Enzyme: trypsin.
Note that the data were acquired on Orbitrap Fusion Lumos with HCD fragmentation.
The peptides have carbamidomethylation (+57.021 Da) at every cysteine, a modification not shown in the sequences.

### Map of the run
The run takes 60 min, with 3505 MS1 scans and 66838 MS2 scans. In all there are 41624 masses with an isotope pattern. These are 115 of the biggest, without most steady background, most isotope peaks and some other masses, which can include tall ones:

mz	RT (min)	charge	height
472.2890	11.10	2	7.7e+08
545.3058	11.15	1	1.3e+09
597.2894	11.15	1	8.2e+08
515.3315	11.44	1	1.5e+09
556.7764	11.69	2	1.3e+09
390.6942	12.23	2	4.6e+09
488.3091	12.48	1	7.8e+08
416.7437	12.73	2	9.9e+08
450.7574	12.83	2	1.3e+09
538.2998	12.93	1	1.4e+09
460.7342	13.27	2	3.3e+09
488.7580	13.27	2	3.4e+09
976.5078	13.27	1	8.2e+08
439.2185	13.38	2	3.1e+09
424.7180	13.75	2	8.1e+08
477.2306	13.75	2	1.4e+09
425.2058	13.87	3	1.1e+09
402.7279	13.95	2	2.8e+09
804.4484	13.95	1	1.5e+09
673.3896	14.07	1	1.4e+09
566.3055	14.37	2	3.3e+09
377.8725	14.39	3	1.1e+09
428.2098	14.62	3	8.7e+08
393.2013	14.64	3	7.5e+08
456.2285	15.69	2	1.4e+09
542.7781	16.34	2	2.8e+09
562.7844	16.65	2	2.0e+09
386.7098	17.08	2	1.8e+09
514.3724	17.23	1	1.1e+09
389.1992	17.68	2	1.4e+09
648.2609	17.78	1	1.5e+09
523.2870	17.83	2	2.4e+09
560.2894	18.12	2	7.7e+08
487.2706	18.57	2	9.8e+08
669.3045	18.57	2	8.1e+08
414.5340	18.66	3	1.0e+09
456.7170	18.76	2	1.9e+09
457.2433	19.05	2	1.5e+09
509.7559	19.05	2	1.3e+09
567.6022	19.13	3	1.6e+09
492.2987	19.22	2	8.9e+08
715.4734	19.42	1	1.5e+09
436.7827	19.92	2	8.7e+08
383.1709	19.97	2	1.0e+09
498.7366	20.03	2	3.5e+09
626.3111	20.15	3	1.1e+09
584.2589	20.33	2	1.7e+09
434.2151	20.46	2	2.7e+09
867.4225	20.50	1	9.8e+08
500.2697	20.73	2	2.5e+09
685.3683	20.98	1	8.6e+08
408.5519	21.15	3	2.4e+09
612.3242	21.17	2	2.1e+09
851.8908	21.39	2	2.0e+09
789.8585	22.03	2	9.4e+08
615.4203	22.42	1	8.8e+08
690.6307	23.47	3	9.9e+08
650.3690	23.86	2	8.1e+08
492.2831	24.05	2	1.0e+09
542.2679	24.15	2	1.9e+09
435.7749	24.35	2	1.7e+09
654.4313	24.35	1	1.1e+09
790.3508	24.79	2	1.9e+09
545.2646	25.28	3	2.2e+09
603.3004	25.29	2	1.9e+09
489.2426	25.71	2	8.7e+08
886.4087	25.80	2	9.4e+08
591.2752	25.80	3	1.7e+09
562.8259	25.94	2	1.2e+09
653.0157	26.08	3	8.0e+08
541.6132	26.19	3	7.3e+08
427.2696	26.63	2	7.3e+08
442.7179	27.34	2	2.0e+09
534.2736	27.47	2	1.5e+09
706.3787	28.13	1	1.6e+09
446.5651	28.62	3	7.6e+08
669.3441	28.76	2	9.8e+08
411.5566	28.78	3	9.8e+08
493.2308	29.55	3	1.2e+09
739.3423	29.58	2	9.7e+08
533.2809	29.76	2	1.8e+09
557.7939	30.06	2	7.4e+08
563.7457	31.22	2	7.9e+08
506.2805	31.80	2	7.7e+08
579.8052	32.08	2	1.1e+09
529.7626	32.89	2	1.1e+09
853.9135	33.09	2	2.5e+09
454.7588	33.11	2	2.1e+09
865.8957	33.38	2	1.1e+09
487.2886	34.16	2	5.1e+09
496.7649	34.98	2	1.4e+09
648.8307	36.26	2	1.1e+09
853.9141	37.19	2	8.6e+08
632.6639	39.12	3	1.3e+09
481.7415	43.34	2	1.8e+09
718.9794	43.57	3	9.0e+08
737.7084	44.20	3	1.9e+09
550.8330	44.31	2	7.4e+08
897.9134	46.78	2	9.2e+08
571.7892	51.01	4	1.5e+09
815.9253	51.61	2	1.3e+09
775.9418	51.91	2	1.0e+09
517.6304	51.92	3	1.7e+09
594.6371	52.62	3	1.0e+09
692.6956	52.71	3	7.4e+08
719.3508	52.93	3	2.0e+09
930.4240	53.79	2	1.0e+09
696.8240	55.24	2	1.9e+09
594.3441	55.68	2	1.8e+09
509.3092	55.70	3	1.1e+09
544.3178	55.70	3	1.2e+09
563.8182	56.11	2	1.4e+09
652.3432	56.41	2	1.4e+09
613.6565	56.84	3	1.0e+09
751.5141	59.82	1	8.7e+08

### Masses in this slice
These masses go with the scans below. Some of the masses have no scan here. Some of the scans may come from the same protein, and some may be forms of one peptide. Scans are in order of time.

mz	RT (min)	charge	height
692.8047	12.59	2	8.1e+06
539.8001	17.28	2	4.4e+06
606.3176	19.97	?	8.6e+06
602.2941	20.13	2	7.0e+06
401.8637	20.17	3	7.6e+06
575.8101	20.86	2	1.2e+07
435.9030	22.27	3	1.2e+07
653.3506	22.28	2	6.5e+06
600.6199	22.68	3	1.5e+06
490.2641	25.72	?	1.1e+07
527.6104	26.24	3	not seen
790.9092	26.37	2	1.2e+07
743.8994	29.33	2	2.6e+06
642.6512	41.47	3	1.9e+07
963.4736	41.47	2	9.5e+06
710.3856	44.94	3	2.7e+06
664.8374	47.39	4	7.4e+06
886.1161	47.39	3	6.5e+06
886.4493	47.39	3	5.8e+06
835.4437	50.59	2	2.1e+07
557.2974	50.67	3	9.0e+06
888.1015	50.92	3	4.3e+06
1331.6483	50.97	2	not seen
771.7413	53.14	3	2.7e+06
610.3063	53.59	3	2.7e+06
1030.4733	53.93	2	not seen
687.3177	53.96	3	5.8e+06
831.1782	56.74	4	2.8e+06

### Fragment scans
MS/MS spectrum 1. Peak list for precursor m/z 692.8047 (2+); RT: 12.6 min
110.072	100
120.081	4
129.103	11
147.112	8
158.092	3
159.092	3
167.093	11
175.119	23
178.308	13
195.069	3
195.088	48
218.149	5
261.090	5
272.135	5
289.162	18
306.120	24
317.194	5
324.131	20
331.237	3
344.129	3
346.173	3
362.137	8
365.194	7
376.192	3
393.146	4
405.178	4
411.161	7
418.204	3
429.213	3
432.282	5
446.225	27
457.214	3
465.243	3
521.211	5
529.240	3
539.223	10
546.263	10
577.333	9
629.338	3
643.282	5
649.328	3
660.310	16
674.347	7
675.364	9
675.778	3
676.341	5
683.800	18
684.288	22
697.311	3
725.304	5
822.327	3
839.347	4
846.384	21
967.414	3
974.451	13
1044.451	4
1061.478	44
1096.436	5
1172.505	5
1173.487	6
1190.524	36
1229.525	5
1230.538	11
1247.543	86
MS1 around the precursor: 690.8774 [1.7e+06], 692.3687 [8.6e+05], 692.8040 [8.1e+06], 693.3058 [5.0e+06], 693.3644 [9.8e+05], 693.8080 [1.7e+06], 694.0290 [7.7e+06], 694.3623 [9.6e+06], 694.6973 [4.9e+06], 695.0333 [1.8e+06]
Possible sequences: none found

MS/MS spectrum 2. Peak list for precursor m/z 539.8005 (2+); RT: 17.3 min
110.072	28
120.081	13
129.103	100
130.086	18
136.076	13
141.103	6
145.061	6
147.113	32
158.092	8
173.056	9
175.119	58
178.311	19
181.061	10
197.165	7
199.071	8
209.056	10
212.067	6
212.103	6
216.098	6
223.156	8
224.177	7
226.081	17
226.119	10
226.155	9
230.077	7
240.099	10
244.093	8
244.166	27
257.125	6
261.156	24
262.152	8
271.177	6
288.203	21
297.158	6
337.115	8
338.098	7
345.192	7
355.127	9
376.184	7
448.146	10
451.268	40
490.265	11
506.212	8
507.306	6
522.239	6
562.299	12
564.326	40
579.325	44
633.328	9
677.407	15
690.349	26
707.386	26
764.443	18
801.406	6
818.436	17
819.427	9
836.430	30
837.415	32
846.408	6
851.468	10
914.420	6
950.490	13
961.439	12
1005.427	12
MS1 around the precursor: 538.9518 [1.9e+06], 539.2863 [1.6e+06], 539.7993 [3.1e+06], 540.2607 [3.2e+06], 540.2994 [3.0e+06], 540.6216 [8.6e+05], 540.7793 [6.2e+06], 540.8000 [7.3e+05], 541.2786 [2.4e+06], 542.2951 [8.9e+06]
Possible sequences:
- KLFGGTVDNK 99%
Explained peaks: immonium F at 120.081; y1-H2O at 129.103; y1-NH3 at 130.086; y1 at 147.113; internal GGT at 216.098; b2-H2O at 224.177; y2 at 261.156; y3 at 376.184; y6 at 633.328; y7 at 690.349; b8-NH3 at 801.406; b8 at 818.436; y8 at 837.415; y9 at 950.490
Further peaks fit a co-eluting peptide: ENEQQYIR, 2+, precursor 540.26. Ions: y1 at 175.119; b2 at 244.093; y2 at 288.203; y3 at 451.268; y4 at 579.325; y5 at 707.386; y6 at 836.430

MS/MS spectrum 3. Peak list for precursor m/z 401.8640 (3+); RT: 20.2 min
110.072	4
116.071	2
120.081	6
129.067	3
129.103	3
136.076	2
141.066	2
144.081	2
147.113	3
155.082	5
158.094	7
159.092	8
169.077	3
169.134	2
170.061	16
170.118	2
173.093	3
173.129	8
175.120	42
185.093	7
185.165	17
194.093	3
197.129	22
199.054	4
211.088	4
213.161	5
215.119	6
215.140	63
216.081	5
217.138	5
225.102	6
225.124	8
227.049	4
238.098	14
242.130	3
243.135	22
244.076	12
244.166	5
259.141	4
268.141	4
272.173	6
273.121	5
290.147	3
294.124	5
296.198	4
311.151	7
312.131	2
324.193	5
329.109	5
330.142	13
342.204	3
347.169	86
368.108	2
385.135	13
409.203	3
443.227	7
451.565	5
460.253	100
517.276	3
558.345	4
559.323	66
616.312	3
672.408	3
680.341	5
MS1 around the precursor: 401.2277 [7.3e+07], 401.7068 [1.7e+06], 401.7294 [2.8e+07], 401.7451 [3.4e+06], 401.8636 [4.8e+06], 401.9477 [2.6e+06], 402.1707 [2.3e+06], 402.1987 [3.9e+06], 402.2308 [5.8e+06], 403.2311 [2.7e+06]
Possible sequences:
- SLADHYNIDR 90%
Explained peaks: immonium H at 110.072; immonium Y at 136.076; y1-NH3 at 158.094; a2 at 173.129; y1 at 175.120; a3 at 244.166; y4 2+ at 259.141; y2-NH3 at 273.121; y2 at 290.147; y6 2+ at 409.203; y4 at 517.276; y5 at 680.341

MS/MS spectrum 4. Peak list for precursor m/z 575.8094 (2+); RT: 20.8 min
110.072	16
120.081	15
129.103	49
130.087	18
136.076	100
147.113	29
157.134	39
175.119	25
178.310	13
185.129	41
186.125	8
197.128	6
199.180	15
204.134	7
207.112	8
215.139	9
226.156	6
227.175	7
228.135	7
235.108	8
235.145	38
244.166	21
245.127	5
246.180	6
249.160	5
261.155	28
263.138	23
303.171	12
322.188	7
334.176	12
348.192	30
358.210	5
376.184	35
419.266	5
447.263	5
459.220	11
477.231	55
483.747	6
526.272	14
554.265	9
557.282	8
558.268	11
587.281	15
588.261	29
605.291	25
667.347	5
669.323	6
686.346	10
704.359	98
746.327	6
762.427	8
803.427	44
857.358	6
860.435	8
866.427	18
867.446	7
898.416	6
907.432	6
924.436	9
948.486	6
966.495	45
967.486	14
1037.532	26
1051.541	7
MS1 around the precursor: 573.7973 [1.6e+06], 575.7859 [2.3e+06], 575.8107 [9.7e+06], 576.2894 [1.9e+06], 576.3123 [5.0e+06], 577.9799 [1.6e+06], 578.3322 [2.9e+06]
Possible sequences:
- IAYVVQTN[Deamidated]GGK 99%
Explained peaks: y1-H2O at 129.103; y1-NH3 at 130.087; immonium Y at 136.076; y1 at 147.113; a2 at 157.134; b2 at 185.129; y2-H2O at 186.125; y2 at 204.134; internal AY-CO at 207.112; internal VQ at 228.135; internal AY at 235.108; internal YV-CO at 235.145; y3 at 261.155; internal YV at 263.138; internal AYV at 334.176; b3 at 348.192; y4 at 376.184; a4 at 419.266; b4 at 447.263; y5-H2O at 459.220; y5 at 477.231; y9 2+ at 483.747; y6-H2O at 587.281; y6-NH3 at 588.261; y6 at 605.291; y7-H2O at 686.346; y7 at 704.359; y8 at 803.427; y9-H2O at 948.486; y9 at 966.495; y10 at 1037.532

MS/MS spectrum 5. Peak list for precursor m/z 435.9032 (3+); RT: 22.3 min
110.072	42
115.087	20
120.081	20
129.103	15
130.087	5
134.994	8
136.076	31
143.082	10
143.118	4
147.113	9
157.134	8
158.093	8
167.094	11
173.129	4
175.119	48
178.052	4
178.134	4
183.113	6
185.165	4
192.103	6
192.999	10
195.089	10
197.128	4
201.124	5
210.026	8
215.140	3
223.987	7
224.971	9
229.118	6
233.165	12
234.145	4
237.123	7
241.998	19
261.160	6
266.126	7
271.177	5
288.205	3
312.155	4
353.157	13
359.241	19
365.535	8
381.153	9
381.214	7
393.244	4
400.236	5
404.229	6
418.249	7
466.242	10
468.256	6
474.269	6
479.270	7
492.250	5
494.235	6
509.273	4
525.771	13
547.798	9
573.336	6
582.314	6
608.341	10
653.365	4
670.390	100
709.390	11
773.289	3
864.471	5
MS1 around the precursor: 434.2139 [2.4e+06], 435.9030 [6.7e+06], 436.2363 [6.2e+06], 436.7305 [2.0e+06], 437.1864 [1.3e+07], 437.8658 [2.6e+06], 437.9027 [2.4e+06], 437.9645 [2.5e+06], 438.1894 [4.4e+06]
Possible sequences:
- AALDAGHPVDLAR 98%
Explained peaks: immonium H at 110.072; a2 at 115.087; b2 at 143.082; y1-NH3 at 158.093; internal GH-CO at 167.094; y1 at 175.119; internal GH at 195.089; internal PV at 197.128; internal LD-CO at 201.124; internal LD at 229.118; internal AGH at 266.126; internal PVD at 312.155; y3 at 359.241; internal DAGH at 381.153; y7 2+ at 404.229; y9 2+ at 468.256; y4 at 474.269; y10 2+ at 525.771; y5 at 573.336; y11 2+ at 582.314; y6-NH3 at 653.365; y6 at 670.390; y8 at 864.471

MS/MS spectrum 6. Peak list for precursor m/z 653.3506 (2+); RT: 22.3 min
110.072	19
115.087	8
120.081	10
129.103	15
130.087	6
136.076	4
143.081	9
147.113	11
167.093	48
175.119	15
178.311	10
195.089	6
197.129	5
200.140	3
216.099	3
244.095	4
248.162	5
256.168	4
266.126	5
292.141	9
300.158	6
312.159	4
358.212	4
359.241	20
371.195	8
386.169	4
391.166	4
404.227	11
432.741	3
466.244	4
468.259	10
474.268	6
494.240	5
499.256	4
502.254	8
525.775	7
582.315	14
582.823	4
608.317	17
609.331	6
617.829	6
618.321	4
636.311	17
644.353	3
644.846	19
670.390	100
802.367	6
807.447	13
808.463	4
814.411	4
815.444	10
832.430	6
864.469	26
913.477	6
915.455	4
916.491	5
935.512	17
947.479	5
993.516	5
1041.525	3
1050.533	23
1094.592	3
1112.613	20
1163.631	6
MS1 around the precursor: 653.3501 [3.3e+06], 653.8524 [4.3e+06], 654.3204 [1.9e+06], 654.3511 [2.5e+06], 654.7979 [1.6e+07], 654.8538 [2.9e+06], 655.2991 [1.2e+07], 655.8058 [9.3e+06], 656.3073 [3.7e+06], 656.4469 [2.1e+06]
Same neutral mass as scan 5, in a different charge state and at about the same time. The peaks in common include that scan's y3, y4, y6, y7 2+, y8, y9 2+, y10 2+ and y11 2+.
Possible sequences:
- AALDAGHPVDLAR 99%
Explained peaks: immonium H at 110.072; a2 at 115.087; b2 at 143.081; internal GH-CO at 167.093; y1 at 175.119; internal GH at 195.089; internal PV at 197.129; internal DAG at 244.095; b3 at 256.168; internal AGH at 266.126; internal GHP at 292.141; internal ALD at 300.158; y3 at 359.241; b4 at 371.195; y7 2+ at 404.227; y8 2+ at 432.741; y9 2+ at 468.259; y4 at 474.268; b6 at 499.256; y10 2+ at 525.775; y11 2+ at 582.315; a7 at 608.317; y12 2+ at 617.829; b7 at 636.311; prec-H2O 2+ at 644.353; prec-NH3 2+ at 644.846; y6 at 670.390; y7 at 807.447; b9-H2O at 814.411; b9 at 832.430; y8 at 864.469; y9 at 935.512; y10 at 1050.533; y11 at 1163.631

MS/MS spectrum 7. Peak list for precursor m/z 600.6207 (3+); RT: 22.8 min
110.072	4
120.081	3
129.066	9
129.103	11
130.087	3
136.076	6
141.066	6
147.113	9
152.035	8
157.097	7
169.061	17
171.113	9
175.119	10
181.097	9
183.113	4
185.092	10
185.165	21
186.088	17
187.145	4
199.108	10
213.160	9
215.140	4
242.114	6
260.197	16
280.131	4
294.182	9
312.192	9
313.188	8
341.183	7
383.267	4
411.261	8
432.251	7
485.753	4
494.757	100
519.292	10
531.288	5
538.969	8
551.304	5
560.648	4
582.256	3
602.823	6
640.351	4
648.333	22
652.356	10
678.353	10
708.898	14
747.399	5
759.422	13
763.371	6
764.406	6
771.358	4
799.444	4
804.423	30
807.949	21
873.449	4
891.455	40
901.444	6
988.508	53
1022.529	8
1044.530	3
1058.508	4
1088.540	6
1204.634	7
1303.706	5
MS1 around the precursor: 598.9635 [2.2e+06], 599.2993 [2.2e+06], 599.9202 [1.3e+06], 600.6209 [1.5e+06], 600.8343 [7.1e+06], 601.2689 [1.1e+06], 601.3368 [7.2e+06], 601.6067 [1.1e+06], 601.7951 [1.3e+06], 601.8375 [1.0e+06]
Possible sequences:
- ADPTEQVTSVQEMHAR isolated at M+1 40%
Explained peaks: immonium H at 110.072; b2-H2O at 169.061; y1 at 175.119; y6 at 771.358; y9 at 1058.508

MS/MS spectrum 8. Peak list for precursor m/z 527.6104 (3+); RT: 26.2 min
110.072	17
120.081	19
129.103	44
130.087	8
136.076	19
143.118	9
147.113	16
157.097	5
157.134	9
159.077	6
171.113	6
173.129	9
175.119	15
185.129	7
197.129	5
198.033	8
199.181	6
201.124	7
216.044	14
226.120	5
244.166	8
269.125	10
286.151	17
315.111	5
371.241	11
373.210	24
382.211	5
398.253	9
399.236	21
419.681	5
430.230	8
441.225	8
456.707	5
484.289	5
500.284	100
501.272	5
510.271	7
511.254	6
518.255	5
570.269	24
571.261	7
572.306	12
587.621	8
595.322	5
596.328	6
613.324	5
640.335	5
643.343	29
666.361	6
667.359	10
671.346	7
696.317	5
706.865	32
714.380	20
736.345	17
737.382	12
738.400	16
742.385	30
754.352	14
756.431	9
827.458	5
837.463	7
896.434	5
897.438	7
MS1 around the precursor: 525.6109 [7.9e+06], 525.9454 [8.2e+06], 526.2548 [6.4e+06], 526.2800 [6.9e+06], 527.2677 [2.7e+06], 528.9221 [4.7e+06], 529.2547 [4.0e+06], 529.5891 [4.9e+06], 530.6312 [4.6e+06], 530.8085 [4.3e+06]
Possible sequences:
- HGFVEPSLAAAQPEK 99%
Explained peaks: immonium H at 110.072; immonium F at 120.081; y1-H2O at 129.103; y1-NH3 at 130.087; y1 at 147.113; y3 at 373.210; b4 at 441.225; y4 at 501.272; b5 at 570.269; y5 at 572.306; y6 at 643.343; y7 at 714.380; b7-H2O at 736.345; b7 at 754.352; y8 at 827.458

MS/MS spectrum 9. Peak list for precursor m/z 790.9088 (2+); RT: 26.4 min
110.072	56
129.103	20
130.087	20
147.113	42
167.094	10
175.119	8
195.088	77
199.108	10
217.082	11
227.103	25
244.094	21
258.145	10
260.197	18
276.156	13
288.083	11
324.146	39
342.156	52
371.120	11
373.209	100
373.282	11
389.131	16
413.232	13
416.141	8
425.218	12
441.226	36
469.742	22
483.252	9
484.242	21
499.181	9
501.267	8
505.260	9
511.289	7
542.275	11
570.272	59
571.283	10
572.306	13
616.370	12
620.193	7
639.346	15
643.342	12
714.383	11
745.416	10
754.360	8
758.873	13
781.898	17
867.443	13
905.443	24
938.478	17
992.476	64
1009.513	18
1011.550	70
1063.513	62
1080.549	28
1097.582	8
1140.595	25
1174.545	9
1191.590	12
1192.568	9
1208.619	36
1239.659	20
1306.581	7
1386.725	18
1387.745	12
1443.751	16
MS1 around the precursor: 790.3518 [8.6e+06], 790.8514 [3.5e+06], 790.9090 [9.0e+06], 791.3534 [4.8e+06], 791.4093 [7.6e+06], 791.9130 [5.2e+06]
Same neutral mass as scan 8, in a different charge state and at about the same time. Recurring here: scan 8's b5, b7, y1, y3, y4, y5, y6 and y7.
Possible sequences:
- HGFVEPSLAAAQPEK 99%
Explained peaks: immonium H at 110.072; y1-H2O at 129.103; y1-NH3 at 130.087; y1 at 147.113; a2 at 167.094; b2 at 195.088; internal EP-CO at 199.108; internal EP at 227.103; y2-H2O at 258.145; y2 at 276.156; b3-H2O at 324.146; b3 at 342.156; y3 at 373.209; a4 at 413.232; b8-H2O 2+ at 425.218; b4 at 441.226; b9 2+ at 469.742; y4-NH3 at 484.242; y4 at 501.267; b10 2+ at 505.260; internal PSLAAA at 511.289; a5 at 542.275; b5 at 570.272; y5 at 572.306; y6 at 643.342; y7 at 714.383; b7 at 754.360; prec-H2O 2+ at 781.898; b8 at 867.443; b9 at 938.478; b10 at 1009.513; y10 at 1011.550; b11 at 1080.549; y11 at 1140.595; b12-NH3 at 1191.590; b12 at 1208.619; y12 at 1239.659; y13 at 1386.725; y14 at 1443.751

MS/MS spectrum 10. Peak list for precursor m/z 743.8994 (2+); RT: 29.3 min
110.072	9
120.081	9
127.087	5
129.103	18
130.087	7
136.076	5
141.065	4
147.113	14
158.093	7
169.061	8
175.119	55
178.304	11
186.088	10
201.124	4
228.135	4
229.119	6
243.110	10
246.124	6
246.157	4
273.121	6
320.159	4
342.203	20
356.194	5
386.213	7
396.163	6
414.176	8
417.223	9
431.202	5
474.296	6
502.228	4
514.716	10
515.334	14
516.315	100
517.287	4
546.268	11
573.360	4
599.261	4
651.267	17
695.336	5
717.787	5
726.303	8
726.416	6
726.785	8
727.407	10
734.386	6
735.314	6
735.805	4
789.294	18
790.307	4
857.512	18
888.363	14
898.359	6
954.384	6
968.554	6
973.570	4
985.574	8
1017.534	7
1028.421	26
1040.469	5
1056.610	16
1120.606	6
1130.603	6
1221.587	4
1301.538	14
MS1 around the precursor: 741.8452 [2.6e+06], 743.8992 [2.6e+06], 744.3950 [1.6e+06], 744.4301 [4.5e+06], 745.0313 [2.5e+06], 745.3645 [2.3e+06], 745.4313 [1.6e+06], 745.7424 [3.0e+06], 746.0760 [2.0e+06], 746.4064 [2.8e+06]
Possible sequences:
- STGGQAQIGNVDLVK 90%
Explained peaks: y1-H2O at 129.103; y1-NH3 at 130.087; y1 at 147.113; y4 at 474.296; b6 at 502.228; y5 at 573.360; y7-H2O at 726.416; y7-NH3 at 727.407; y8 at 857.512; y9-NH3 at 968.554; y9 at 985.574; y10 at 1056.610

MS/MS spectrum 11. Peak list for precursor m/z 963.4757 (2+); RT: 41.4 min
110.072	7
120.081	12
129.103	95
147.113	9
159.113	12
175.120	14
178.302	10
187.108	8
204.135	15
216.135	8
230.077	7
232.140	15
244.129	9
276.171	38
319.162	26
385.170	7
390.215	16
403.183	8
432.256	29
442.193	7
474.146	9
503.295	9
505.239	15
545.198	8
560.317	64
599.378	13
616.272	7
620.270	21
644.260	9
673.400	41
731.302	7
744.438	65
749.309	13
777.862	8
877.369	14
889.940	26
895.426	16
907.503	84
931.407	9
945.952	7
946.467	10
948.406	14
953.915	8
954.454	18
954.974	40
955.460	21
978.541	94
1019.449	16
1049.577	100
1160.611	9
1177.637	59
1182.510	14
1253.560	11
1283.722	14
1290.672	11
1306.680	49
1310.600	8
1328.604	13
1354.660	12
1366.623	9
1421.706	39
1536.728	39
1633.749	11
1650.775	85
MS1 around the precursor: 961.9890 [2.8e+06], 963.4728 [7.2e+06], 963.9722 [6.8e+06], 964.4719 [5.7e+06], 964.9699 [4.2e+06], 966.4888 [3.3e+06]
Possible sequences:
- FKNDDEQAAYALGASLGR 99%
Explained peaks: immonium F at 120.081; y1 at 175.120; internal ND at 230.077; y2 at 232.140; b2 at 276.171; b3 at 390.215; y4 at 432.256; internal NDDE at 474.146; y5 at 503.295; b4 at 505.239; y6 at 560.317; b5 at 620.270; y7 at 673.400; b6-H2O at 731.302; y8 at 744.438; b6 at 749.309; b7 at 877.369; y17 2+ at 889.940; y9 at 907.503; b8 at 948.406; y10 at 978.541; b9 at 1019.449; y11 at 1049.577; y12-NH3 at 1160.611; y12 at 1177.637; b10 at 1182.510; y13 at 1306.680; b12 at 1366.623; y14 at 1421.706; y15 at 1536.728; y16-NH3 at 1633.749; y16 at 1650.775

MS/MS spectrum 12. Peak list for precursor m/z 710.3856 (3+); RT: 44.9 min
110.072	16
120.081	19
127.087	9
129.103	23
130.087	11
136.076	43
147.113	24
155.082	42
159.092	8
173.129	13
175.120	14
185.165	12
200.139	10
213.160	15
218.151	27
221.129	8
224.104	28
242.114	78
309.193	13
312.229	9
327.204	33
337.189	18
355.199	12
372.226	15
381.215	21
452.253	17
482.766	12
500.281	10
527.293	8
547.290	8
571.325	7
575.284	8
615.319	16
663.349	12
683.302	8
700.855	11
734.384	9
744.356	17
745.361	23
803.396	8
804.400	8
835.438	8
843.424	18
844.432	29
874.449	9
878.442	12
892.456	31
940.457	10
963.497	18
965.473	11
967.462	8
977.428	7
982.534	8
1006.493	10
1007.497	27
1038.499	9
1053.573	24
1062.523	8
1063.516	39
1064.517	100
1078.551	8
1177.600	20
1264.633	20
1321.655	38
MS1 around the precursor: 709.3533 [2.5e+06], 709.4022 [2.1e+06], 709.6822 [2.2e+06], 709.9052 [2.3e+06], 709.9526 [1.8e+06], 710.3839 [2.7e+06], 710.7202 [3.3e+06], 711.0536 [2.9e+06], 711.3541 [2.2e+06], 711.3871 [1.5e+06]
Possible sequences:
- RLDVSPLGSGALAGTAYPIDR 99%
Explained peaks: b2-NH3 2+ at 127.087; immonium Y at 136.076; y1 at 175.120; b10-H2O 2+ at 482.766; y4 at 500.281; b11 2+ at 527.293; b5 at 571.325; y5 at 663.349; y6 at 734.384; y7 at 835.438; y8-H2O at 874.449; y8 at 892.456; y9 at 963.497; b10 at 982.534; b11 at 1053.573

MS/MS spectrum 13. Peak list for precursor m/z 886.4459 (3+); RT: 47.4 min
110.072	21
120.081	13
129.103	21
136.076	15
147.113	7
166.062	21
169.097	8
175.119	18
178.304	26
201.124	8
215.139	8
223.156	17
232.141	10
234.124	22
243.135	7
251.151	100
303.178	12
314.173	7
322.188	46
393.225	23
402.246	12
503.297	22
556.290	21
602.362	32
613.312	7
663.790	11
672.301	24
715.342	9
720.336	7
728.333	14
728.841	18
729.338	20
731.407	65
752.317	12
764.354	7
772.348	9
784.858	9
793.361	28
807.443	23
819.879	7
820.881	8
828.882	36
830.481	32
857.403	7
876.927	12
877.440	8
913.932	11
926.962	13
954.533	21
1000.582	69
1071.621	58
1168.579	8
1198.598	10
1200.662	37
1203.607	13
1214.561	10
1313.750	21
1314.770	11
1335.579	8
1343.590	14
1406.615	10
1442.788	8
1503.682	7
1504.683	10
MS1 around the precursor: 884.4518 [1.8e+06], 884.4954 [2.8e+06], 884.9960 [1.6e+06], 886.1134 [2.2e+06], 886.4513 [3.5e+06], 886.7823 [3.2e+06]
Possible sequences:
- LHAAYGDKDNEELEALGVEVTVAGR isolated at M+1 98%
Explained peaks: immonium H at 110.072; immonium Y at 136.076; y1 at 175.119; internal VT at 201.124; internal EL-CO at 215.139; a2 at 223.156; y2 at 232.141; internal EL at 243.135; b2 at 251.151; y3 at 303.178; internal LEA at 314.173; b3 at 322.188; b4 at 393.225; y4 at 402.246; y5 at 503.297; b5 at 556.290; y6 at 602.362; b6 at 613.312; b12-NH3 2+ at 663.790; b12 2+ at 672.301; b7 at 728.333; b13 2+ at 728.841; b13 2+ 13C at 729.338; y7 at 731.407; b14 2+ at 793.361; b15-H2O 2+ at 819.879; b15 2+ at 828.882; y8 at 830.481; b17 2+ at 913.932; y10 at 1000.582; y11 at 1071.621; b22-H2O 2+ at 1168.579; y12 at 1200.662; y23 2+ at 1203.607; y13 at 1313.750; b12 at 1343.590; y14 at 1442.788

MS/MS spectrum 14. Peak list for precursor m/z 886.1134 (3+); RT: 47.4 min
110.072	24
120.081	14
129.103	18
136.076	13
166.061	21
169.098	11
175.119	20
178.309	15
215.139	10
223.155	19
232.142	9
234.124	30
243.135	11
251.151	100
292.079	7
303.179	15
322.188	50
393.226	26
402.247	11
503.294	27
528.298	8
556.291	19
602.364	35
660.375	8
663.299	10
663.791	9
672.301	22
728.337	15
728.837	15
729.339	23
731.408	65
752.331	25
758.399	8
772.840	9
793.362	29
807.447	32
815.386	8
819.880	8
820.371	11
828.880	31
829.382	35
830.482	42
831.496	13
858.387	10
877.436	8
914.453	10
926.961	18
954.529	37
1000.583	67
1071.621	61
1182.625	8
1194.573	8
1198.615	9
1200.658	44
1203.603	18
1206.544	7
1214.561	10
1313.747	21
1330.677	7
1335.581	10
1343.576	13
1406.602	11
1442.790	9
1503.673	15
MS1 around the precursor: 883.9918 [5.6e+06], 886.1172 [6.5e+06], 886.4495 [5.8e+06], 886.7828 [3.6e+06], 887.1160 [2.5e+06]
Possible sequences:
- LHAAYGDKDNEELEALGVEVTVAGR 98%
Explained peaks: immonium H at 110.072; immonium Y at 136.076; y1 at 175.119; internal EL-CO at 215.139; a2 at 223.155; y2 at 232.142; internal EL at 243.135; b2 at 251.151; y3 at 303.179; b3 at 322.188; b4 at 393.226; y4 at 402.247; y5 at 503.294; a5 at 528.298; b5 at 556.291; y6 at 602.364; b12-H2O 2+ at 663.299; b12-NH3 2+ at 663.791; b12 2+ at 672.301; b7 at 728.337; b13 2+ at 728.837; b13 2+ 13C at 729.339; y7 at 731.408; b14 2+ at 793.362; b15-H2O 2+ at 819.880; b15-NH3 2+ at 820.371; b15 2+ at 828.880; b15 2+ 13C at 829.382; y8 at 830.482; y10 at 1000.583; y11 at 1071.621; y12 at 1200.658; y23 2+ at 1203.603; y13 at 1313.747; y14 at 1442.790

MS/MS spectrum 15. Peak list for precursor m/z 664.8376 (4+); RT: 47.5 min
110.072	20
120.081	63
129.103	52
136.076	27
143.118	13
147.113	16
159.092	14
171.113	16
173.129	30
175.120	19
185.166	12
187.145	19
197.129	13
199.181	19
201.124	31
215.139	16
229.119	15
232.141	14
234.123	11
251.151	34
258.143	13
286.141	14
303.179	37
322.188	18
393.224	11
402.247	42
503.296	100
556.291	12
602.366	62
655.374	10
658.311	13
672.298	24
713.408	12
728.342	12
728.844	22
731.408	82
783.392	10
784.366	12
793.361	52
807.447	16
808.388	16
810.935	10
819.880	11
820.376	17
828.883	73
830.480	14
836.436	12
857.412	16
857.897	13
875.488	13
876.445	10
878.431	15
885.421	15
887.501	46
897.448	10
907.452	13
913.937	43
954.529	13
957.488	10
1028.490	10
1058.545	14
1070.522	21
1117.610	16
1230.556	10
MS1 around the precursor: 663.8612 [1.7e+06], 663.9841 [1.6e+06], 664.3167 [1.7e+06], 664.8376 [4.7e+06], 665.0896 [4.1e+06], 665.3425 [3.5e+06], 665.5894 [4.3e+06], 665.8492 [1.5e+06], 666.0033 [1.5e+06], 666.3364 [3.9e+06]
The same neutral mass as scan 14, in a different charge state and at about the same time. Recurring here: that scan's y1, y2, y3, y4, y5, y6, y7 and y8.
Possible sequences:
- LHAAYGDKDNEELEALGVEVTVAGR 99%
Explained peaks: immonium H at 110.072; immonium Y at 136.076; internal LG-CO at 143.118; internal LG at 171.113; internal VT-CO at 173.129; y1 at 175.120; internal VT at 201.124; internal VE at 229.119; y2 at 232.141; b2 at 251.151; internal GVE at 286.141; y3 at 303.179; b3 at 322.188; b4 at 393.224; y4 at 402.247; y5 at 503.296; b5 at 556.291; y6 at 602.366; b12 2+ at 672.298; b7 at 728.342; b13 2+ at 728.844; y7 at 731.408; b14-H2O 2+ at 784.366; b14 2+ at 793.361; b15-H2O 2+ at 819.880; b15-NH3 2+ at 820.376; b15 2+ at 828.883; y8 at 830.480; b16 2+ at 885.421; y9 at 887.501; b17 2+ at 913.937

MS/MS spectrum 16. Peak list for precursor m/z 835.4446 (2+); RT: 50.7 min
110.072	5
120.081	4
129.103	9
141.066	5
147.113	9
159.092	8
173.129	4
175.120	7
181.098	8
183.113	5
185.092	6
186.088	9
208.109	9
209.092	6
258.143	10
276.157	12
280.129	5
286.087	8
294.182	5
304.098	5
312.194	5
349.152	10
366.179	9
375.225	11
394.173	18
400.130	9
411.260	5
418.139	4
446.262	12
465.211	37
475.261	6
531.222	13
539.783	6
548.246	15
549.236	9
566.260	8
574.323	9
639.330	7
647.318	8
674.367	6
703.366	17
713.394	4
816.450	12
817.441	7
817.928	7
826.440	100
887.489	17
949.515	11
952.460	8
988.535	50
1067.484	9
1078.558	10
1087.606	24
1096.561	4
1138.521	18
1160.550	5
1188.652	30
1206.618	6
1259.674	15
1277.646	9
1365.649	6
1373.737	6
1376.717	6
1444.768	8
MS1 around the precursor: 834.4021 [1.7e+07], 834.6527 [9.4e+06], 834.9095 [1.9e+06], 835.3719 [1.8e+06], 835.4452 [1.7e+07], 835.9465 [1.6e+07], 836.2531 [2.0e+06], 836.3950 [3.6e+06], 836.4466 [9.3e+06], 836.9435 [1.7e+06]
Possible sequences:
- QPANATVATIEQAVEK 98%
Explained peaks: y1-H2O at 129.103; y1 at 147.113; internal AN at 186.088; b2-H2O at 208.109; b2-NH3 at 209.092; y2-H2O at 258.143; y2 at 276.157; b3-NH3 at 280.129; y3 at 375.225; b4-NH3 at 394.173; y4 at 446.262; b5-NH3 at 465.211; b6-NH3 at 566.260; y5 at 574.323; y6 at 703.366; y7 at 816.450; prec-H2O 2+ at 826.440; b10-H2O at 949.515; y9 at 988.535; b11-H2O at 1078.558; y10 at 1087.606; b11 at 1096.561; y11 at 1188.652; b12-H2O at 1206.618; b13-H2O at 1277.646; y13 at 1373.737; b14-H2O at 1376.717; y14 at 1444.768

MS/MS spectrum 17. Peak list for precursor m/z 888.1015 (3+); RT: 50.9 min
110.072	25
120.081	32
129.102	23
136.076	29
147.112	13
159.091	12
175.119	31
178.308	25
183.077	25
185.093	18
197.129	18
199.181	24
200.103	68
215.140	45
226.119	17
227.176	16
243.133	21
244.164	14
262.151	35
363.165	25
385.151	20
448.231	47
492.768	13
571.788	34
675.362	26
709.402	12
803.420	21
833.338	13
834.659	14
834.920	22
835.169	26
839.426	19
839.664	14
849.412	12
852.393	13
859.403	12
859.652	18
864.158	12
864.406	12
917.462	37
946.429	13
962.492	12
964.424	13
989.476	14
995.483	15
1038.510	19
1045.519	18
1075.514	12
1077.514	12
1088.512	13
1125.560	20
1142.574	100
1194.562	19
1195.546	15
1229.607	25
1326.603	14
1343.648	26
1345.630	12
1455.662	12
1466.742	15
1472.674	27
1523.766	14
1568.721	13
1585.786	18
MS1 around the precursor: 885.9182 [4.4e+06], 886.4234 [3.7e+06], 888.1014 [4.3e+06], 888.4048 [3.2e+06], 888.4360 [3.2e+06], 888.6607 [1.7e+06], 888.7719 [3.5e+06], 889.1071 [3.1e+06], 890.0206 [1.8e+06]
Possible sequences:
- AQYAGDSGTLLLENSPQNQNLWSR 99%
Explained peaks: immonium Y at 136.076; immonium W at 159.091; y1 at 175.119; b2-NH3 at 183.077; internal SP at 185.093; internal TL-H2O at 197.129; internal LL-CO at 199.181; b2 at 200.103; internal TL at 215.140; internal PQ at 226.119; internal LL at 227.176; internal LE at 243.133; y2 at 262.151; b3 at 363.165; y3 at 448.231; y9 2+ at 571.788; y5 at 675.362; y6 at 803.420; b9-H2O at 833.338; y7 at 917.462; b10-H2O at 946.429; b10 at 964.424; y8 at 1045.519; b11 at 1077.514; y9-NH3 at 1125.560; y9 at 1142.574; y10 at 1229.607; y11-NH3 at 1326.603; y11 at 1343.648; y12-NH3 at 1455.662; y12 at 1472.674; y13 at 1585.786

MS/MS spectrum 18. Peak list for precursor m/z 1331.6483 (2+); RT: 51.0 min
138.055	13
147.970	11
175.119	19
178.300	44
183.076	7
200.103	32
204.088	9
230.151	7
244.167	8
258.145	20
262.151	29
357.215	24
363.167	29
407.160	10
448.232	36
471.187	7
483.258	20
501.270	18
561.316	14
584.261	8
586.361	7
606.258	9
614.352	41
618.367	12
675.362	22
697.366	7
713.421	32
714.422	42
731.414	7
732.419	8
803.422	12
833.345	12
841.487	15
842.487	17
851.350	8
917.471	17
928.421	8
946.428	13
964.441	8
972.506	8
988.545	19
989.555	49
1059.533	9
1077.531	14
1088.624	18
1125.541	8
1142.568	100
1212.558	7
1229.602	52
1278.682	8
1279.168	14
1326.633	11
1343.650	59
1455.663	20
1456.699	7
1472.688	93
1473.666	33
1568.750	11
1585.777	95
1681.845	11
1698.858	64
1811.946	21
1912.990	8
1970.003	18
Same neutral mass as scan 17, at another charge and at about the same time. Recurring here: that scan's y5, y6, y7, y9, y10, y11, y12 and y13.
Possible sequences:
- AQYAGDSGTLLLENSPQNQNLWSR 99%
Explained peaks: y1 at 175.119; b2-NH3 at 183.076; b2 at 200.103; y2 at 262.151; b3 at 363.167; y3 at 448.232; y4 at 561.316; b6 at 606.258; y5 at 675.362; y6 at 803.422; b9-H2O at 833.345; b9 at 851.350; y7 at 917.471; b10-H2O at 946.428; b10 at 964.441; b11 at 1077.531; y9-NH3 at 1125.541; y9 at 1142.568; y10 at 1229.602; y11-NH3 at 1326.633; y11 at 1343.650; y12-NH3 at 1455.663; y12 at 1472.688; y13-NH3 at 1568.750; y13 at 1585.777; y14-NH3 at 1681.845; y14 at 1698.858; y15 at 1811.946; y16 at 1912.990; y17 at 1970.003

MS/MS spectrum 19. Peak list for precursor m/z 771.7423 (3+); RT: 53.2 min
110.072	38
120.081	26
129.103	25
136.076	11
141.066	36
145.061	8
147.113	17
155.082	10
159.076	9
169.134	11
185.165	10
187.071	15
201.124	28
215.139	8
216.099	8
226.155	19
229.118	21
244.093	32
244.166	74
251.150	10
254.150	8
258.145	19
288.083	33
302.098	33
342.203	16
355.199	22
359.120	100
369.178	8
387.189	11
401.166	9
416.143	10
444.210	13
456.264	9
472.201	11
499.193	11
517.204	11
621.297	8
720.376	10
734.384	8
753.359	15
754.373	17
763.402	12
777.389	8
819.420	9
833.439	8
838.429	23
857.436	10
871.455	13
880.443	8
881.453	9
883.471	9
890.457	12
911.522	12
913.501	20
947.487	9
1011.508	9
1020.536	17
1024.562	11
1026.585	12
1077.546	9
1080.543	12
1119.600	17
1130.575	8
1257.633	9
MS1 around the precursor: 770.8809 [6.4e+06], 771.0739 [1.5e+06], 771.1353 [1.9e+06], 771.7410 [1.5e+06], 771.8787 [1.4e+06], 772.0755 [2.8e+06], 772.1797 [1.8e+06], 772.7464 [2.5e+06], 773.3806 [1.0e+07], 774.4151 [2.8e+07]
Possible sequences:
- IDLVLSM[Oxidation]SPSSFASVYIKDPK 90%
Explained peaks: immonium F at 120.081; y1-H2O at 129.103; immonium Y at 136.076; y1 at 147.113; a2 at 201.124; y2-H2O at 226.155; b2 at 229.118; y2 at 244.166; internal ASV at 258.145; b3 at 342.203; y14 2+ at 763.402; b8-H2O at 857.436; y16 2+ at 880.443

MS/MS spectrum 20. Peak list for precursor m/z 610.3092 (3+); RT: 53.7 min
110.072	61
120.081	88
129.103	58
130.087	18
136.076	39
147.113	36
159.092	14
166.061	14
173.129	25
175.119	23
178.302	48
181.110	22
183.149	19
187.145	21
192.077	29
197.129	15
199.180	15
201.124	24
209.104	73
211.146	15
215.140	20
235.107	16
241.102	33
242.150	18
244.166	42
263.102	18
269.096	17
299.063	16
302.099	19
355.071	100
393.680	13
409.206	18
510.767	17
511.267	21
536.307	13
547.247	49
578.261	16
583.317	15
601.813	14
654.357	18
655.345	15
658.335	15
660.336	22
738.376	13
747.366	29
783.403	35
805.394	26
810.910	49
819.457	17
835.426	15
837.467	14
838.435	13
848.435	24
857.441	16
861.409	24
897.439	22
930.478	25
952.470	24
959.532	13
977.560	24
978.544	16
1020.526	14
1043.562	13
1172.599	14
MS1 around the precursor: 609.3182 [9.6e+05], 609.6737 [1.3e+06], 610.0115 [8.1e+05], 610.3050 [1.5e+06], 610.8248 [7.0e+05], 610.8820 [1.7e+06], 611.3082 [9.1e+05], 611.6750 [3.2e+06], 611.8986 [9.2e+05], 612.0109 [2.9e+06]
Possible sequences:
- AHPDVHEIFFQVFDK 99%
Explained peaks: immonium H at 110.072; immonium F at 120.081; y1-H2O at 129.103; y1-NH3 at 130.087; y1 at 147.113; a2 at 181.110; b2 at 209.104; b7 2+ at 393.680; y3 at 409.206; internal PDVHE at 578.261; y10 2+ at 655.345; y6 at 783.403; y13 2+ at 810.910; y7 at 930.478; y8 at 1043.562; y9 at 1172.599

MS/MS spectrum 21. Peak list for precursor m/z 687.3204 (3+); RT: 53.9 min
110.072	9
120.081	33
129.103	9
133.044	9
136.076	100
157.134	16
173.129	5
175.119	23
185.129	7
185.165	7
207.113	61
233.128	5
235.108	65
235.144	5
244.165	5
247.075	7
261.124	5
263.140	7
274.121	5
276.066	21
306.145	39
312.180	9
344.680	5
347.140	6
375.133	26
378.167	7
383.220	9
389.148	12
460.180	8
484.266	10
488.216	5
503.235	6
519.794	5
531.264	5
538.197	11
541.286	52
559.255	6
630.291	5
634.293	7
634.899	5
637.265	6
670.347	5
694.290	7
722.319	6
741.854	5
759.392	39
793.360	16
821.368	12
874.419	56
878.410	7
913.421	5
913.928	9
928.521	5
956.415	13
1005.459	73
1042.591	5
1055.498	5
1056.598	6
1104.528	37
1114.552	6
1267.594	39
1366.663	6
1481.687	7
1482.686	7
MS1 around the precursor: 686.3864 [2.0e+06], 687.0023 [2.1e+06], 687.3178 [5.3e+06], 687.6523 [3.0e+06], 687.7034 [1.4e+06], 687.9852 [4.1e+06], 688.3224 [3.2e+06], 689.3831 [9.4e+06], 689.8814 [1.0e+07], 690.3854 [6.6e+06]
Possible sequences:
- YAALCDVYVMDAFGTAHR 99%
Explained peaks: immonium H at 110.072; immonium F at 120.081; immonium C(cam) at 133.044; immonium Y at 136.076; internal AL-CO at 157.134; y1 at 175.119; internal AL at 185.129; a2 at 207.113; b2 at 235.108; internal VY-CO at 235.144; internal MD at 247.075; internal VY at 263.140; internal LC at 274.121; internal CD at 276.066; b3 at 306.145; y2 at 312.180; y6 2+ at 344.680; internal CDV at 375.133; internal DVY at 378.167; y3 at 383.220; internal LCD at 389.148; y4 at 484.266; internal LCDV at 488.216; y9 2+ at 503.235; internal CDVY at 538.197; y5 at 541.286; y6-H2O at 670.347; b6 at 694.290; y7 at 759.392; b7 at 793.360; y14 2+ at 821.368; y8 at 874.419; y16 2+ at 913.421; y16 2+ 13C at 913.928; b8 at 956.415; y9 at 1005.459; b9 at 1055.498; y10 at 1104.528; y11 at 1267.594; y12 at 1366.663; y13 at 1481.687; y13 13C at 1482.686

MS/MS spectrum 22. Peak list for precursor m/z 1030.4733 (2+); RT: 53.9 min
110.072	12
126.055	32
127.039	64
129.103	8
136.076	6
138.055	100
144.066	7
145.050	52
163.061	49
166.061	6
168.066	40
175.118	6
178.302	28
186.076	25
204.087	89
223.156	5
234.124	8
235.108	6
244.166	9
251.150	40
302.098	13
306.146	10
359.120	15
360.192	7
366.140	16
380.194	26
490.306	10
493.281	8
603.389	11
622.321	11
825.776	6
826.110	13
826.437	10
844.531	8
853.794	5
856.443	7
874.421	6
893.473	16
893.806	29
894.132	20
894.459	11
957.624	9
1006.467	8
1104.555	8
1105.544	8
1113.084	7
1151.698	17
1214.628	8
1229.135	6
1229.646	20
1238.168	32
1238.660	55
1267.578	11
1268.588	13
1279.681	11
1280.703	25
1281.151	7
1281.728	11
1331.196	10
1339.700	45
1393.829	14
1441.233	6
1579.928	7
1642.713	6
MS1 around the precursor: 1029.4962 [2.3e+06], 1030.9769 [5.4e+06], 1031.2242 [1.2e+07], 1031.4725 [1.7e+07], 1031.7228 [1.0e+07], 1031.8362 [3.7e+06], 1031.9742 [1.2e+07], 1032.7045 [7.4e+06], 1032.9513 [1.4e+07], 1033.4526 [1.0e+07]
The same neutral mass as scan 21, in a different charge state and at about the same time. Shared peaks include scan 21's b2, b3, y1, y8 and y11.
Possible sequences:
- YAALCDVYVMDAFGTAHR 90%
Explained peaks: immonium H at 110.072; immonium Y at 136.076; y1 at 175.118; b2 at 235.108; b3 at 306.146; y8 at 874.421; y11 at 1267.578; y11 13C at 1268.588

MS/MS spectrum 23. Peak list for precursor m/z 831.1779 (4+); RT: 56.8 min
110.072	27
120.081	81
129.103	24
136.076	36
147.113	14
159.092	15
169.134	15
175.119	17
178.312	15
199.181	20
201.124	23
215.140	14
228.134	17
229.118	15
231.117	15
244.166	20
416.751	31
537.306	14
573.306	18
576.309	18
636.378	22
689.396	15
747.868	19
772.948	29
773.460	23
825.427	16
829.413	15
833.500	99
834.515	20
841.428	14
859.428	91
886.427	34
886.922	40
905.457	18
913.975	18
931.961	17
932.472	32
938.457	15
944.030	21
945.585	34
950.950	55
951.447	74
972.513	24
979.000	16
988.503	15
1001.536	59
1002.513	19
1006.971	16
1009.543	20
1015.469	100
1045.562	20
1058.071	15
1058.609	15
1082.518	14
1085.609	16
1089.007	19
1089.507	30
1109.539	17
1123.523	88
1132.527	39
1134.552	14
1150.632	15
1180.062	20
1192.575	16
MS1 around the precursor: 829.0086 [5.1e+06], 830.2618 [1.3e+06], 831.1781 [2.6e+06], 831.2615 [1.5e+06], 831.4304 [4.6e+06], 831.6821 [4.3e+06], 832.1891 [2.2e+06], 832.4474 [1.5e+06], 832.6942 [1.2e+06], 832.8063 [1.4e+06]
Possible sequences:
- VMVTSHLGRPTEGEYNEEFSLLPVVNYLK 99%
Explained peaks: immonium H at 110.072; immonium F at 120.081; y1-H2O at 129.103; immonium Y at 136.076; y1 at 147.113; internal VT at 201.124; b2 at 231.117; y7 2+ at 416.751; y4 at 537.306; internal PVVNY at 573.306; y5 at 636.378; b14 2+ at 747.868; b8 at 825.427; b15 2+ at 829.413; b16 2+ at 886.427; b16 2+ 13C at 886.922; y8 at 945.585; b17 2+ at 950.950; b17 2+ 13C at 951.447; y16 2+ at 979.000; b18-NH3 2+ at 1006.971; b18 2+ at 1015.469; b19 2+ at 1089.007; b19 2+ 13C at 1089.507; b20-H2O 2+ at 1123.523; b20 2+ at 1132.527; b21-H2O 2+ at 1180.062

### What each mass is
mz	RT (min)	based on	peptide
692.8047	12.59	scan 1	unknown
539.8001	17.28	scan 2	KLFGGTVDNK
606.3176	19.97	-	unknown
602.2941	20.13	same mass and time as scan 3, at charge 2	SLADHYNIDR
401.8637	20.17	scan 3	SLADHYNIDR
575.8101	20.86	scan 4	IAYVVQTN[Deamidated]GGK
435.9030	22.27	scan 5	AALDAGHPVDLAR
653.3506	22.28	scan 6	AALDAGHPVDLAR
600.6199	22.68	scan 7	ADPTEQVTSVQEMHAR isolated at M+1 (only a guess)
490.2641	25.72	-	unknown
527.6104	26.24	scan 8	HGFVEPSLAAAQPEK
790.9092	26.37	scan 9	HGFVEPSLAAAQPEK
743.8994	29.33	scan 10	STGGQAQIGNVDLVK
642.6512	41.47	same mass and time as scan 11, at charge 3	FKNDDEQAAYALGASLGR
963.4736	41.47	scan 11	FKNDDEQAAYALGASLGR
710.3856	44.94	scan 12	RLDVSPLGSGALAGTAYPIDR
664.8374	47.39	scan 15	LHAAYGDKDNEELEALGVEVTVAGR
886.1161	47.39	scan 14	LHAAYGDKDNEELEALGVEVTVAGR
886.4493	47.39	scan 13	LHAAYGDKDNEELEALGVEVTVAGR isolated at M+1
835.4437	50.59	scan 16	QPANATVATIEQAVEK
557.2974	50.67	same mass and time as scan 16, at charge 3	QPANATVATIEQAVEK
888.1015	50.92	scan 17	AQYAGDSGTLLLENSPQNQNLWSR
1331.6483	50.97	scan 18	AQYAGDSGTLLLENSPQNQNLWSR
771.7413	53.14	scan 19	IDLVLSM[Oxidation]SPSSFASVYIKDPK
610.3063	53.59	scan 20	AHPDVHEIFFQVFDK
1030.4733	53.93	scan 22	YAALCDVYVMDAFGTAHR
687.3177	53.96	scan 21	YAALCDVYVMDAFGTAHR
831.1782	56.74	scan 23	VMVTSHLGRPTEGEYNEEFSLLPVVNYLK